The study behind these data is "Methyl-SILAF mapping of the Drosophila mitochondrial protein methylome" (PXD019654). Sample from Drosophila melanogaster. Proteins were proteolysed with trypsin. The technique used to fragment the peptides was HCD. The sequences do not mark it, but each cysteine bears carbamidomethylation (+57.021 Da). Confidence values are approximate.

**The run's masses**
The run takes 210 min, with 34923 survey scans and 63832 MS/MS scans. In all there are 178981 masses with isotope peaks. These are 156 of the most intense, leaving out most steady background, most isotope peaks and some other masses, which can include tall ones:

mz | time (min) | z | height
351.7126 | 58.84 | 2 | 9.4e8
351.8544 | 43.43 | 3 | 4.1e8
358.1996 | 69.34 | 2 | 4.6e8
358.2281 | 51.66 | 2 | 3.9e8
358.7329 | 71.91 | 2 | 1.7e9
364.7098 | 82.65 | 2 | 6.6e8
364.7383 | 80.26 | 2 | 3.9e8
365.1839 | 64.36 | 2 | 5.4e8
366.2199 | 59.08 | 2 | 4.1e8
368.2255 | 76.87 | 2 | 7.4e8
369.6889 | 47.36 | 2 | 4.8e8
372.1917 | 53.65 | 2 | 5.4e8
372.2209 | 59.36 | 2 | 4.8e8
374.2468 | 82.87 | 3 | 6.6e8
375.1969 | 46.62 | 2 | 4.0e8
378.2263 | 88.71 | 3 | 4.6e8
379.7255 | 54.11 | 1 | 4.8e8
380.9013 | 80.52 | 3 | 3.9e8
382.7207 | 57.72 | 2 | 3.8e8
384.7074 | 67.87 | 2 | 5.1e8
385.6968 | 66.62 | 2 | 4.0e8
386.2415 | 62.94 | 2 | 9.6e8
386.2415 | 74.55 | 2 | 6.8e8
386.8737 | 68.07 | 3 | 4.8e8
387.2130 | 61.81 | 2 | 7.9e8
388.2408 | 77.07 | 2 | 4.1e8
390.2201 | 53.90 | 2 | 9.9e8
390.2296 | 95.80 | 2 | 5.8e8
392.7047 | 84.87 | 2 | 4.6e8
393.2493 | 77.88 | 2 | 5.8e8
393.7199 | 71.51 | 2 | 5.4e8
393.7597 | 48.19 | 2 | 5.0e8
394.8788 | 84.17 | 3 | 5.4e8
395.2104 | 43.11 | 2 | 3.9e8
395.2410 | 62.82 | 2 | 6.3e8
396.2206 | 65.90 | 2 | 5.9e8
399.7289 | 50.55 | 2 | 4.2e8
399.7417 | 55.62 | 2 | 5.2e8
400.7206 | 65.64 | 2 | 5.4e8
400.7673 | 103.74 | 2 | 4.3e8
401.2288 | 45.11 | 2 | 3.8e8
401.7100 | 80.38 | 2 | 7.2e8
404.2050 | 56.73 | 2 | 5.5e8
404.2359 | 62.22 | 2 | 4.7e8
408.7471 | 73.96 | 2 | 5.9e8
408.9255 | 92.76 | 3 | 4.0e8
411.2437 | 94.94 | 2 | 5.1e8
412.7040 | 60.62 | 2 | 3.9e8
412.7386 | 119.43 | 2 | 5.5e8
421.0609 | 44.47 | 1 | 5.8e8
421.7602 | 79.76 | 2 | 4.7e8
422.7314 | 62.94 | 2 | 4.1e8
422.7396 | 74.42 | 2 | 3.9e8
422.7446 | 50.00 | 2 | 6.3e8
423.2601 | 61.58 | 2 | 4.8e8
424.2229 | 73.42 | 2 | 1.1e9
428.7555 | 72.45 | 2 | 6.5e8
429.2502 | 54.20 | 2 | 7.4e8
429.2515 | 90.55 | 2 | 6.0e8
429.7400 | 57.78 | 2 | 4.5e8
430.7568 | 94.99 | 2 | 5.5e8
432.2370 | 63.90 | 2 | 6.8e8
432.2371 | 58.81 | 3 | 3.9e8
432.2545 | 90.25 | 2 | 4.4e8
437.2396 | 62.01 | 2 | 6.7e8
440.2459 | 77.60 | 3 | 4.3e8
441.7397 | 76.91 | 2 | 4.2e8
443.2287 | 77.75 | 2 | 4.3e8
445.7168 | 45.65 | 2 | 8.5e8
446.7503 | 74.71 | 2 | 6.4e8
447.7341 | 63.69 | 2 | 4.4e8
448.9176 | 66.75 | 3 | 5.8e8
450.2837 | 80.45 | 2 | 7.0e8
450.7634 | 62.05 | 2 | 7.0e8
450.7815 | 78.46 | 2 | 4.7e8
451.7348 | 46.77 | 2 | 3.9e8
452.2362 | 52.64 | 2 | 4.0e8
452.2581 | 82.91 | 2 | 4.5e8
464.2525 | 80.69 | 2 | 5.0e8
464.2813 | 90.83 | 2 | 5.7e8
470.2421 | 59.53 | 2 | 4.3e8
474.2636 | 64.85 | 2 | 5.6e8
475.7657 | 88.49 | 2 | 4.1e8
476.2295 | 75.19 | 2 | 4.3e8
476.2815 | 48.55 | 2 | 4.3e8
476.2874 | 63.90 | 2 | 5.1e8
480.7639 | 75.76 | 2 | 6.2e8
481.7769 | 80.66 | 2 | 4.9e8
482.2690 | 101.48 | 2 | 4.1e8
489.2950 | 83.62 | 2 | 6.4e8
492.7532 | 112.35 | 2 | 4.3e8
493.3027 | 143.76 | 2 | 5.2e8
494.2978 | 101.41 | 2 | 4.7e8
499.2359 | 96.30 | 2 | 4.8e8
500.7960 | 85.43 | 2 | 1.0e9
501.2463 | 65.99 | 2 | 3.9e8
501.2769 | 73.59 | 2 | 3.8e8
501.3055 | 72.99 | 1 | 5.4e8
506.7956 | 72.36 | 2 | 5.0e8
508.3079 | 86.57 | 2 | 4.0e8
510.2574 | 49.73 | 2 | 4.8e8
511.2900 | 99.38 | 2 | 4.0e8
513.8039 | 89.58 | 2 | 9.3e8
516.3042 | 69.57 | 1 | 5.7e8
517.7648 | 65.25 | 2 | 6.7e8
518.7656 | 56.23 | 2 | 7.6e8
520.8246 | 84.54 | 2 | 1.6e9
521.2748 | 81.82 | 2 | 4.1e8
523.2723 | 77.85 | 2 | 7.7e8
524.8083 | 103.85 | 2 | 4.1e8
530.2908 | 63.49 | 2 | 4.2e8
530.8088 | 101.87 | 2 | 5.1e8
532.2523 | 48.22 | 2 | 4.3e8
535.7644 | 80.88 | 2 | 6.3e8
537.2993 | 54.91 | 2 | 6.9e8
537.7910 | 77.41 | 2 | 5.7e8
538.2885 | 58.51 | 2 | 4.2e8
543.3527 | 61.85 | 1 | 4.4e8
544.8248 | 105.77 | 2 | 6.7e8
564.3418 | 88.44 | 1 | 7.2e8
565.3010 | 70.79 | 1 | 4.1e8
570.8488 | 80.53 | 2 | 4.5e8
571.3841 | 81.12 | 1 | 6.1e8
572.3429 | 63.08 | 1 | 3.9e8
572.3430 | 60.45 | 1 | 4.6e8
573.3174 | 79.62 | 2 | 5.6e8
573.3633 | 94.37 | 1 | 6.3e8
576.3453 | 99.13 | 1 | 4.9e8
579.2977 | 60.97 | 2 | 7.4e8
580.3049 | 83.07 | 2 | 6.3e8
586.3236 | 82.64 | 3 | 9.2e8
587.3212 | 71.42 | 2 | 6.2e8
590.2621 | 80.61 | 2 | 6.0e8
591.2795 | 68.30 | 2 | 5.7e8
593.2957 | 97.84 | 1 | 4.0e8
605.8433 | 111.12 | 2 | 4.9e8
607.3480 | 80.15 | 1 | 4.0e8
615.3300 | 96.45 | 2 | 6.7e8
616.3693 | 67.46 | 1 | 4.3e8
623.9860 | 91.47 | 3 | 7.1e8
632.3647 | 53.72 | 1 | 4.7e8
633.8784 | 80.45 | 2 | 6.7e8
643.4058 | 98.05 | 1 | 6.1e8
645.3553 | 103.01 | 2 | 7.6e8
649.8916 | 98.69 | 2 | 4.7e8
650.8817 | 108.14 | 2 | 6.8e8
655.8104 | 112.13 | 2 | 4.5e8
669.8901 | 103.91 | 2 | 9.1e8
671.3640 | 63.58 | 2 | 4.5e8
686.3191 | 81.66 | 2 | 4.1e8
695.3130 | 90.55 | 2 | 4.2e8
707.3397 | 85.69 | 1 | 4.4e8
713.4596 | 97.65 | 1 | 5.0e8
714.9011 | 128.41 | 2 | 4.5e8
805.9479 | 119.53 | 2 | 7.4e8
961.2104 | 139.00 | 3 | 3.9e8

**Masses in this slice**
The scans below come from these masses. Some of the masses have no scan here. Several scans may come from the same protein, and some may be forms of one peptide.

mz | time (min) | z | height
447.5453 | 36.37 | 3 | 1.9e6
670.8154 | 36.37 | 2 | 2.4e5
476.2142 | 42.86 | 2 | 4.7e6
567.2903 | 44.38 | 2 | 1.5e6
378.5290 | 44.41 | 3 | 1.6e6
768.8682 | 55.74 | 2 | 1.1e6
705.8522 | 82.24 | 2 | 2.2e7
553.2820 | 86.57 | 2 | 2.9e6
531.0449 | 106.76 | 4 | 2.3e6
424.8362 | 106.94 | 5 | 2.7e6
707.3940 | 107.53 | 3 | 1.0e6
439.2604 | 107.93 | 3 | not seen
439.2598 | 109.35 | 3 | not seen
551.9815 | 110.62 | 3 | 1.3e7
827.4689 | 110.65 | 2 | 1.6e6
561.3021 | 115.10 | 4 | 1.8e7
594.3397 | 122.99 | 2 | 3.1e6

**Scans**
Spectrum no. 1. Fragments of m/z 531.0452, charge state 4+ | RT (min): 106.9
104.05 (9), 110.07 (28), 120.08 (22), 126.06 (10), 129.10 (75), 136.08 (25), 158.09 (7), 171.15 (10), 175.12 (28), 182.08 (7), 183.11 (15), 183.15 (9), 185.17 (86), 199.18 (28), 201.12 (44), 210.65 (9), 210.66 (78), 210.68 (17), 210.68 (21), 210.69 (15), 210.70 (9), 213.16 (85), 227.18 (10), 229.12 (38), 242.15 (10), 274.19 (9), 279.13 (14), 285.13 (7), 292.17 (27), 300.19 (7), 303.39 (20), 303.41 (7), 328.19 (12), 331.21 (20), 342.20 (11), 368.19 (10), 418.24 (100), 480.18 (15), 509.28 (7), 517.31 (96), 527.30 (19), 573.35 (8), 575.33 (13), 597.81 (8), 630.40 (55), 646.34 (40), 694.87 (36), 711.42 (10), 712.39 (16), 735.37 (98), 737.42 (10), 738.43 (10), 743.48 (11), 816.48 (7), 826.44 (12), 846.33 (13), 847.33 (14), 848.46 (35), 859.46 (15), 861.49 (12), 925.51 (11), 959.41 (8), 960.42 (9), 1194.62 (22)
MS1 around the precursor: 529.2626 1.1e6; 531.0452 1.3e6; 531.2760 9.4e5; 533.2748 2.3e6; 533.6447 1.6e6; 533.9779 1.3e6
Ranked matches:
1) LDLVYKPPPTHFHWITR with an M+1 precursor, probability 0.99
Assignments: 201.12 = a2, 646.34 = y10^2, 229.12 = b2, 694.87 = y11^2, 110.07 = immonium H, 175.12 = y1, 292.17 = int. PPP, 136.08 = immonium Y, 1194.62 = y9, 120.08 = immonium F, 712.39 = y5, 859.46 = y6, 575.33 = y4, 328.19 = int. DLV, 342.20 = b3, 597.81 = y9^2, 158.09 = y1-17

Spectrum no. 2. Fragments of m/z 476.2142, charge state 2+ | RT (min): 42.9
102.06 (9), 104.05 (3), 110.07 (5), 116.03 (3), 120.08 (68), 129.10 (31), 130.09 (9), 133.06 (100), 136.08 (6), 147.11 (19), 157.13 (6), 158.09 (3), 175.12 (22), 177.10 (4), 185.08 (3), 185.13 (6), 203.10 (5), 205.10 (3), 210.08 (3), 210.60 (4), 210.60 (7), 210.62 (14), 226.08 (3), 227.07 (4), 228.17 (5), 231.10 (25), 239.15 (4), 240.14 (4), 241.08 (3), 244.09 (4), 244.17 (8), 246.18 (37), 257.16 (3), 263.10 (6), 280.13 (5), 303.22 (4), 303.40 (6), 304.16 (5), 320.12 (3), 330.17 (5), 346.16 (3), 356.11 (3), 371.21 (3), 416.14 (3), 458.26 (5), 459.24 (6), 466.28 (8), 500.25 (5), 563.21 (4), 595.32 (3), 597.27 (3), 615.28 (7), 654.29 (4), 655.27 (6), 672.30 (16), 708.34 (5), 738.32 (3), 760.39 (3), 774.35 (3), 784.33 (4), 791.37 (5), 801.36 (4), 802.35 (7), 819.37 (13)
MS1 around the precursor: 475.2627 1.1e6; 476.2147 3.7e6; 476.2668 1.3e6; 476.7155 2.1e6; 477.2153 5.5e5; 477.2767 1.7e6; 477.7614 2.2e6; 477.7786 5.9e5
Ranked matches:
1) KQNEDGFN, probability 0.99
Assignments: 133.06 = y1, 120.08 = immonium F, 672.30 = b6, 819.37 = b7, 102.06 = immonium E, 615.28 = b5, 263.10 = y2-17, 655.27 = b6-17, 280.13 = y2, 500.25 = b4, 791.37 = a7, 244.09 = int. NE, 239.15 = b2-18, 177.10 = int. GF-28, 563.21 = y5-18, 801.36 = b7-18, 240.14 = b2-17, 654.29 = b6-18, 205.10 = int. GF, 416.14 = int. NEDG, 597.27 = b5-18, 116.03 = y1-17, 371.21 = b3, 257.16 = b2, 226.08 = int. NE-18, 320.12 = y3-17

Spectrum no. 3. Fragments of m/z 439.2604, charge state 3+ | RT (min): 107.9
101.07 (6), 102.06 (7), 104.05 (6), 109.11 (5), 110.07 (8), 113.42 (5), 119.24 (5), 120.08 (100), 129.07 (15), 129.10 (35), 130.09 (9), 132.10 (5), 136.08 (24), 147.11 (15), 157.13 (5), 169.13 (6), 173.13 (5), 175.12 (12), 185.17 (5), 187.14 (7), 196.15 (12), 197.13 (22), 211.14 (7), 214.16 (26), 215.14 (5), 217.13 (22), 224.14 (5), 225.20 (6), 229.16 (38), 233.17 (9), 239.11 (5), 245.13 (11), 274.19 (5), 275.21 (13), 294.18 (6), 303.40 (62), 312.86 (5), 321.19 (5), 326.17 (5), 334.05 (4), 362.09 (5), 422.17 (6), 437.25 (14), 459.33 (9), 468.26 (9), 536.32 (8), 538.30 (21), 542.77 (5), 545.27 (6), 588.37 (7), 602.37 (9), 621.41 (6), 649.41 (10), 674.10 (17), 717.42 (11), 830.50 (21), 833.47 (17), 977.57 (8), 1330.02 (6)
Ranked matches:
1) QIPFLEEAIKK, probability 0.99
Assignments: 120.08 = immonium F, 129.10 = y1-18, 214.16 = a2, 830.50 = y7, 147.11 = y1, 275.21 = y2, 717.42 = y6, 468.26 = b4-18, 130.09 = y1-17, 459.33 = y4, 977.57 = y8, 102.06 = immonium E, 588.37 = y5, 101.07 = a1, 224.14 = b2-18, 321.19 = b3-18

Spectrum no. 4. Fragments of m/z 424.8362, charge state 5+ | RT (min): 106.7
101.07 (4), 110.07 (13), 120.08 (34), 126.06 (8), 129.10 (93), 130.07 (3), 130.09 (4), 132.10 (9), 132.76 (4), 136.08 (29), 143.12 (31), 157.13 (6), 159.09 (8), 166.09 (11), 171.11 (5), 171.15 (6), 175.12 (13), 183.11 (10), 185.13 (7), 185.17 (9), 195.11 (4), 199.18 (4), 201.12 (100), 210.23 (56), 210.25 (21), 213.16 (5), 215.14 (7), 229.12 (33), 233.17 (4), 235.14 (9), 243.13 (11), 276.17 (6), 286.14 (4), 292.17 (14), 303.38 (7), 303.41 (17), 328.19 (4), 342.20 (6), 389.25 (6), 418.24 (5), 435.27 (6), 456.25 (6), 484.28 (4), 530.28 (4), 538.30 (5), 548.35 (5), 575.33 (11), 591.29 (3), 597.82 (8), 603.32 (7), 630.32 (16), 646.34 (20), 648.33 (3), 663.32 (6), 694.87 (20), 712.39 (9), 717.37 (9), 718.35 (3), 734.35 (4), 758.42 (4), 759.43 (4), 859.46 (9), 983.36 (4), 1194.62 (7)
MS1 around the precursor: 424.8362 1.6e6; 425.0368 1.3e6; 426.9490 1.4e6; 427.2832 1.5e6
Ranked matches:
1) LDLVYKPPPTHFHWITR, probability 0.99
Assignments: 201.12 = a2, 120.08 = immonium F, 229.12 = b2, 136.08 = immonium Y, 694.87 = y11^2, 646.34 = y10^2, 292.17 = int. YK, 175.12 = y1, 110.07 = immonium H, 575.33 = y4, 859.46 = y6, 185.17 = int. LV-28, 712.39 = y5, 597.82 = y9^2, 159.09 = immonium W, 1194.62 = y9, 215.14 = int. IT, 389.25 = y3, 276.17 = y2, 342.20 = b3, 213.16 = int. LV, 530.28 = int. PPPTH, 328.19 = int. DLV, 195.11 = int. PP

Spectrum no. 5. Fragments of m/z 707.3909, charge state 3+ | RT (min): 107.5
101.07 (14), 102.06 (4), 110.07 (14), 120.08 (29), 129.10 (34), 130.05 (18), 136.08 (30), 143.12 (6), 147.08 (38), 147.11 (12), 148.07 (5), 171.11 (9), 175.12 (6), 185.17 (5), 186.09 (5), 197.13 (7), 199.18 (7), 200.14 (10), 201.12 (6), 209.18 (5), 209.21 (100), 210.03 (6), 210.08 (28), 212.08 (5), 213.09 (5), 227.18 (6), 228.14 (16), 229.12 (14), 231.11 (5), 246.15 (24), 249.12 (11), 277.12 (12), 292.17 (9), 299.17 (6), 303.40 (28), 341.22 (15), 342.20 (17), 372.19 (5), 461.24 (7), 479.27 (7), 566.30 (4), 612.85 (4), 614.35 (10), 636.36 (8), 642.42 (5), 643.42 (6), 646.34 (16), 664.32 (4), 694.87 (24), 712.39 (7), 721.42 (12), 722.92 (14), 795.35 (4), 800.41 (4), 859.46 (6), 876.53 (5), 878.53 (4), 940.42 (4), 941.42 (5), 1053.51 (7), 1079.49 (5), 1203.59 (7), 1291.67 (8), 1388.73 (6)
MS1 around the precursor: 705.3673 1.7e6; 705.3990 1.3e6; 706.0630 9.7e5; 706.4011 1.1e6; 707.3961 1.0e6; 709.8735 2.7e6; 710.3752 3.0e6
Same neutral mass as scan 4, in a different charge state. Recurring here: that scan's b2, b3, y1, y5, y6, y10^2 and y11^2.
Ranked matches:
1) LDLVYKPPPTHFHWITR, probability 0.90
Assignments: 136.08 = immonium Y, 120.08 = immonium F, 694.87 = y11^2, 342.20 = b3, 646.34 = y10^2, 110.07 = immonium H, 229.12 = b2, 292.17 = int. PPP, 1291.67 = y10, 712.39 = y5, 201.12 = a2, 1388.73 = y11, 859.46 = y6, 175.12 = y1

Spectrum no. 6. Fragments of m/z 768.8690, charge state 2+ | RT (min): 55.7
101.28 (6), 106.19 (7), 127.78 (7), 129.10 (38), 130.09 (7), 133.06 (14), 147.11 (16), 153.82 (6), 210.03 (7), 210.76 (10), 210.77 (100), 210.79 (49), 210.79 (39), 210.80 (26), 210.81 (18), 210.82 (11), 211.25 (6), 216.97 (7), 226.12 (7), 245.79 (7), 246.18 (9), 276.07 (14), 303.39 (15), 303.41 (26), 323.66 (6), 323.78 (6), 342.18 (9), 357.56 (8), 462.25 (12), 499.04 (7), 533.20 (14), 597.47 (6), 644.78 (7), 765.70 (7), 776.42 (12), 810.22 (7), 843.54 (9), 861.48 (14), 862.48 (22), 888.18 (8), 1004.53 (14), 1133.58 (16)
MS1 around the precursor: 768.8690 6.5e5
Ranked matches:
1) DCKELDKADESVK, probability 0.99
Assignments: 129.10 = y1-18, 147.11 = y1, 1133.58 = y10, 1004.53 = y9, 276.07 = b2, 533.20 = b4, 776.42 = y7, 462.25 = y4, 246.18 = y2, 130.09 = y1-17

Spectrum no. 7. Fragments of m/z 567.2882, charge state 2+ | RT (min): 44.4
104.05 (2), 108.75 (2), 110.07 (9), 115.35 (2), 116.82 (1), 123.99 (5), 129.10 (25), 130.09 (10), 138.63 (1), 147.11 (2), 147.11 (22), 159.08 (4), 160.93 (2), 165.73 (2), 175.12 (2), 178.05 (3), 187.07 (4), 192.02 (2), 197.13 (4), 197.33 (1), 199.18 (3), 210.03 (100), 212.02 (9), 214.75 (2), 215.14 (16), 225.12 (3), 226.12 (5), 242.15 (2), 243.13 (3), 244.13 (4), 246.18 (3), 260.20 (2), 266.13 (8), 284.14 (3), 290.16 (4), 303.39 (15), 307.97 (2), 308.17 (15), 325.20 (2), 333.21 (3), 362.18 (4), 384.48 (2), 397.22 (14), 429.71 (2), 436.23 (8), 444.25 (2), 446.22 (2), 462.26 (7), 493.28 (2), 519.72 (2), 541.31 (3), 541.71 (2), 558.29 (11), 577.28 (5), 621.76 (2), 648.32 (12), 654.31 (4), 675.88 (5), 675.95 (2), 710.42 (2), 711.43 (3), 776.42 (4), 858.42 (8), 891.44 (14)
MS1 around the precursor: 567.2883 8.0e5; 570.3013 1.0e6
Compared with scan 6, this peptide measures about 403.16 Da lighter. Shared peaks include scan 6's y1, y2, y4 and y7.
Ranked matches:
1) ELDKADESVK, probability 0.99
Assignments: 129.10 = y1-18, 147.11 = y1, 215.14 = a2, 891.44 = y8, 648.32 = y6, 558.29 = precursor-18^2, 130.09 = y1-17, 462.26 = y4, 577.28 = y5, 654.31 = b6-18, 776.42 = y7, 246.18 = y2, 225.12 = b2-18, 333.21 = y3, 243.13 = b2, 444.25 = y4-18, 446.22 = y8^2

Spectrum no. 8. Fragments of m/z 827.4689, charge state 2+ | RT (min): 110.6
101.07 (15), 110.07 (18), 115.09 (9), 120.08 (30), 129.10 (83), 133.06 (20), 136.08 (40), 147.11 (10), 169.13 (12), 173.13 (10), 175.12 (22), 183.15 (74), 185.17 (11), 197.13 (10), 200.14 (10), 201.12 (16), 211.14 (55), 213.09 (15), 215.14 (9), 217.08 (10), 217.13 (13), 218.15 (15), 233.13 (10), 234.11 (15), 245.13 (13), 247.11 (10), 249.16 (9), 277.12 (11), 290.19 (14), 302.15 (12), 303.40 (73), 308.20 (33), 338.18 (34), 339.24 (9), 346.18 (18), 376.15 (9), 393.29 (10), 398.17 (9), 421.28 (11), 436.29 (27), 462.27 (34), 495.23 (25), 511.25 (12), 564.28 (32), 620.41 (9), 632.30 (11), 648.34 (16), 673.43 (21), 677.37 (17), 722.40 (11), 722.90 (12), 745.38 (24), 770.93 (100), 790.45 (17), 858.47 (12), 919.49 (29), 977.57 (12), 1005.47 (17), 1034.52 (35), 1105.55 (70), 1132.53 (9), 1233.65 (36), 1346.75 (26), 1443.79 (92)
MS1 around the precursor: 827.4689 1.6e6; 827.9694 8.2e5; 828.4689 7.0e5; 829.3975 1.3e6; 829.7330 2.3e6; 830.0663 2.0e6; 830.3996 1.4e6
Ranked matches:
1) LPPLKADELLPEYR, probability 0.99
Assignments: 770.93 = y13^2, 1443.79 = y12, 183.15 = a2, 1105.55 = y9, 211.14 = b2, 136.08 = immonium Y, 1233.65 = y10, 1034.52 = y8, 338.18 = y2, 308.20 = b3, 564.28 = y4, 919.49 = y7, 436.29 = int. PPLK, 1346.75 = y11, 175.12 = y1, 677.37 = y5, 790.45 = y6, 290.19 = b3-18, 722.90 = y12^2 13C, 977.57 = b9, 421.28 = b4, 722.40 = y12^2, 393.29 = a4, 200.14 = int. KA, 339.24 = int. PLK, 620.41 = b6

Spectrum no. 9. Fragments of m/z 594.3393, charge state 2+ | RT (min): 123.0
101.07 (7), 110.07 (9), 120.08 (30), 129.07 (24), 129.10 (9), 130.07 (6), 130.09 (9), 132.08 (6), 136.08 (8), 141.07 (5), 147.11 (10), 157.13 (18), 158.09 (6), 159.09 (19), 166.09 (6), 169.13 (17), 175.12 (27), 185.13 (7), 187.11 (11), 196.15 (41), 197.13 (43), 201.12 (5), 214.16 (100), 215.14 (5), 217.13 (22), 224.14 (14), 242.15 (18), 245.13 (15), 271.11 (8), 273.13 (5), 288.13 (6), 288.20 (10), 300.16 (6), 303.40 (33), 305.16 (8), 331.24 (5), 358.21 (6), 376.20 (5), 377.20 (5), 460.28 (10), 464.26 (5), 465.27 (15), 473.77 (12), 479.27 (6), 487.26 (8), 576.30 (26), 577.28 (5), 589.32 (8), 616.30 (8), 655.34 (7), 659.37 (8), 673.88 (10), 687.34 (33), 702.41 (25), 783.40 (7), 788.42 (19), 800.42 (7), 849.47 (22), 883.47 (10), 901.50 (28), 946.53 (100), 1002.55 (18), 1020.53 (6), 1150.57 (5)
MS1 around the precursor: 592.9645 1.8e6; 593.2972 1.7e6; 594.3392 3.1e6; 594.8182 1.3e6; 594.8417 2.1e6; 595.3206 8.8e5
Compared with scan 3, this peptide measures about 128.10 Da lighter. Shared peaks include that scan's y1. Moved by the same mass: that scan's y4 to 331.24 (y3 here), y5 to 460.28 (y4 here), y6 to 589.32 (y5 here), y7 to 702.41 (y6 here), y8 to 849.47 (y7 here).
Ranked matches:
1) QIPFLEEAIK, probability 0.99
Assignments: 946.53 = y8, 214.16 = a2, 687.34 = int. PFLEEA, 120.08 = immonium F, 702.41 = y6, 849.47 = y7, 242.15 = b2, 224.14 = b2-18, 473.77 = y8^2, 147.11 = y1, 460.28 = y4, 130.09 = y1-17, 129.10 = y1-18, 487.26 = int. PFLE, 616.30 = int. PFLEE, 589.32 = y5, 101.07 = a1, 358.21 = int. IPF, 331.24 = y3

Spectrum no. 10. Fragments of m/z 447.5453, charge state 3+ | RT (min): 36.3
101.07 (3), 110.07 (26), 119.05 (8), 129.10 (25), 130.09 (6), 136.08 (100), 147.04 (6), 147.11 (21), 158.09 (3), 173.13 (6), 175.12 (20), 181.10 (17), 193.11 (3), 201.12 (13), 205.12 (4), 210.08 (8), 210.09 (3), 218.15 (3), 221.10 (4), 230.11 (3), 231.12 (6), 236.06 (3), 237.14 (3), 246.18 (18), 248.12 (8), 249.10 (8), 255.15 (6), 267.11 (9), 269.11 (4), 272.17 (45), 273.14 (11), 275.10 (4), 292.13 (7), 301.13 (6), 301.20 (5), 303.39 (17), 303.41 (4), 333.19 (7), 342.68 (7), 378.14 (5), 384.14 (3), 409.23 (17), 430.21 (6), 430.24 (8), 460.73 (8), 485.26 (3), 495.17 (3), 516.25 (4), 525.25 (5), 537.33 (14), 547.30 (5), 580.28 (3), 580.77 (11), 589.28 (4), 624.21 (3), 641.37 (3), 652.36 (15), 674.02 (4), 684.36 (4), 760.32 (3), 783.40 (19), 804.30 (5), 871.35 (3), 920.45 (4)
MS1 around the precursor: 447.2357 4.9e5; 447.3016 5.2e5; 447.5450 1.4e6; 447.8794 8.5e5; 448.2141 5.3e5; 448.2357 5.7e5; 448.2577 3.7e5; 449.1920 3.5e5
Ranked matches:
1) YQEHMDKHPR, probability 0.99
Assignments: 136.08 = immonium Y, 272.17 = y2, 110.07 = immonium H, 175.12 = y1, 783.40 = y6, 409.23 = y3, 652.36 = y5, 537.33 = y4, 580.77 = y9-17^2, 267.11 = int. EH, 249.10 = int. EH-18, 460.73 = y7^2, 292.13 = b2, 255.15 = y2-17, 525.25 = y8^2, 804.30 = b6, 205.12 = y3^2, 589.28 = y9^2, 920.45 = y7, 275.10 = b2-17, 516.25 = y8-18^2, 269.11 = int. HM, 580.28 = y9-18^2, 384.14 = int. HMD, 158.09 = y1-17, 101.07 = immonium Q

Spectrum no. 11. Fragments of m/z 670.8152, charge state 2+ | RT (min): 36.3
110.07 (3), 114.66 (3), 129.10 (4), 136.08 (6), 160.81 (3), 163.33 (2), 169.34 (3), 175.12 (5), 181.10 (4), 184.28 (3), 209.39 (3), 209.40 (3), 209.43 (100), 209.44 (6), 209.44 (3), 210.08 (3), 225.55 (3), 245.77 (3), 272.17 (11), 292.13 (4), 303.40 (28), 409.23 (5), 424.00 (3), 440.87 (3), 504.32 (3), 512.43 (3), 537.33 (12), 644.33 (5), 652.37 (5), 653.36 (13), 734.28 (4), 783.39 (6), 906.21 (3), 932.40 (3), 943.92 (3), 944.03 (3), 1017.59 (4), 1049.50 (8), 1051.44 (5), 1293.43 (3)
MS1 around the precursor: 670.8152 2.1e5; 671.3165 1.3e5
The same neutral mass as scan 10, at another charge and at about the same time. The peaks in common include scan 10's b2, y1, y2, y3, y4 and y6.
Ranked matches:
1) YQEHMDKHPR, probability 0.99
Assignments: 537.33 = y4, 272.17 = y2, 1049.50 = y8, 136.08 = immonium Y, 783.39 = y6, 175.12 = y1, 409.23 = y3, 1051.44 = b8-18, 292.13 = b2, 110.07 = immonium H, 932.40 = b7

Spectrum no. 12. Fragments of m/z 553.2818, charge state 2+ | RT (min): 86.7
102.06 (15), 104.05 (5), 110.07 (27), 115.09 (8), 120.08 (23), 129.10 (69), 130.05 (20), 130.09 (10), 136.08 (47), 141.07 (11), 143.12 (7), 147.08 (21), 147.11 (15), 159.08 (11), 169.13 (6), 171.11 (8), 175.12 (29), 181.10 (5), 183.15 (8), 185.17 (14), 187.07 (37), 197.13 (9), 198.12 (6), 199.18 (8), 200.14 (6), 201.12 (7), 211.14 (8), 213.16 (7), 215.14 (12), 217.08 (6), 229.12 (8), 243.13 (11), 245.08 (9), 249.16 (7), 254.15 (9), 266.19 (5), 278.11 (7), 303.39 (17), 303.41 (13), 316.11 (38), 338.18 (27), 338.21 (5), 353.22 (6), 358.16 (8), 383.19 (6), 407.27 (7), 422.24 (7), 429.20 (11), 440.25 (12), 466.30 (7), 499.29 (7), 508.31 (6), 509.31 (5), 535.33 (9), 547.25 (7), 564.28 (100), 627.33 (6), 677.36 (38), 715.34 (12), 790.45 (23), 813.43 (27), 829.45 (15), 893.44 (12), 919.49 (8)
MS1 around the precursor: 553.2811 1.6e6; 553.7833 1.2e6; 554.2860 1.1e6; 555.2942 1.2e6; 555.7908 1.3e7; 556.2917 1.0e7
Against scan 8, this peptide measures about 548.37 Da lighter. The peaks in common include scan 8's y1, y2, y4, y5, y6 and y7. Shifted by that mass: scan 8's b9 to 429.20 (b4 here).
Ranked matches:
1) ADELLPEYR, probability 0.99
Assignments: 564.28 = y4, 136.08 = immonium Y, 316.11 = b3, 677.36 = y5, 187.07 = b2, 175.12 = y1, 338.18 = y2, 790.45 = y6, 102.06 = immonium E, 159.08 = a2, 429.20 = b4, 919.49 = y7, 358.16 = int. DEL, 547.25 = y4-17

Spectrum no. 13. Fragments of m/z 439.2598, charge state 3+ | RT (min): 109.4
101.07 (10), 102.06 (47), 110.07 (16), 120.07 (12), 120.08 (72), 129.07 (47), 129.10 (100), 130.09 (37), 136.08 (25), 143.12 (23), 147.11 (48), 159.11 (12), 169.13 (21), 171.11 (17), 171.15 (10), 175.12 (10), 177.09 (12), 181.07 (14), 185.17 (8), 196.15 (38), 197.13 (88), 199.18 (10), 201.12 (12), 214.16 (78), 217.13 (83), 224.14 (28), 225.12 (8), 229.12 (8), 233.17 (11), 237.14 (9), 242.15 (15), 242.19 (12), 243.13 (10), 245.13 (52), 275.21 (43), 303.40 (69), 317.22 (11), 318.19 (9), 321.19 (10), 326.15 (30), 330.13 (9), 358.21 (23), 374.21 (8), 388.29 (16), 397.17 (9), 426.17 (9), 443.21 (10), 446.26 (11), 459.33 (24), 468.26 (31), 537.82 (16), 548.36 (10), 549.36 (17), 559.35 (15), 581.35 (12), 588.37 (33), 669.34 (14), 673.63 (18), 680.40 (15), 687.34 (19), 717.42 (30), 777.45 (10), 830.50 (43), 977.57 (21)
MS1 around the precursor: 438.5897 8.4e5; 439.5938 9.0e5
The same precursor as scan 3. Shared peaks include scan 3's y1, y2, y4, y5, y6, y7 and y8.
Ranked matches:
1) QIPFLEEAIKK, probability 0.99
Assignments: 129.10 = y1-18, 214.16 = a2, 120.08 = immonium F, 147.11 = y1, 102.06 = immonium E, 830.50 = y7, 275.21 = y2, 130.09 = y1-17, 588.37 = y5, 468.26 = b4-18, 717.42 = y6, 224.14 = b2-18, 459.33 = y4, 358.21 = int. IPF, 977.57 = y8, 687.34 = int. PFLEEA, 388.29 = y3, 537.82 = y9^2, 242.15 = b2, 581.35 = b5-18, 321.19 = b3-18, 443.21 = int. LEEA, 101.07 = a1, 330.13 = int. EEA, 225.12 = b2-17

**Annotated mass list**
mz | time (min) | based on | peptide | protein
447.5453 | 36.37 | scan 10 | YQEHMDKHPR | bonsai
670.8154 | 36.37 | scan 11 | YQEHMDKHPR | bonsai
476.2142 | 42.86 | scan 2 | KQNEDGFN | bonsai
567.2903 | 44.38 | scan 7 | ELDKADESVK | bonsai
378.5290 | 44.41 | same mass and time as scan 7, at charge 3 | ELDKADESVK | bonsai
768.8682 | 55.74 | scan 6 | DCKELDKADESVK | bonsai
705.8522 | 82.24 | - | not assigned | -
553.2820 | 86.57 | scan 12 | ADELLPEYR | bonsai
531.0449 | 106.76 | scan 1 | LDLVYKPPPTHFHWITR with an M+1 precursor | bonsai
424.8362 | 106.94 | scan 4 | LDLVYKPPPTHFHWITR | bonsai
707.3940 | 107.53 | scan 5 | LDLVYKPPPTHFHWITR | bonsai
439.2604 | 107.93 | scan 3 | QIPFLEEAIKK | bonsai
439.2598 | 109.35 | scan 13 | QIPFLEEAIKK | bonsai
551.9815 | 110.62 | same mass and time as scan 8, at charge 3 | LPPLKADELLPEYR | bonsai
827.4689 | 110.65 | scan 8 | LPPLKADELLPEYR | bonsai
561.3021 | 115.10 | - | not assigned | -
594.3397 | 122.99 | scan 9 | QIPFLEEAIK | bonsai

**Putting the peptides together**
- Scans 1, 2, 3, 4, 5, 6, 7, 8, 9, 10, 11, 12 and 13: 9 peptides of Small ribosomal subunit protein uS15m (bonsai, Q8WTC1). These scans cover residues 49-75, 124-133, 170-186, 217-227 and 273-280 of its 280 residues.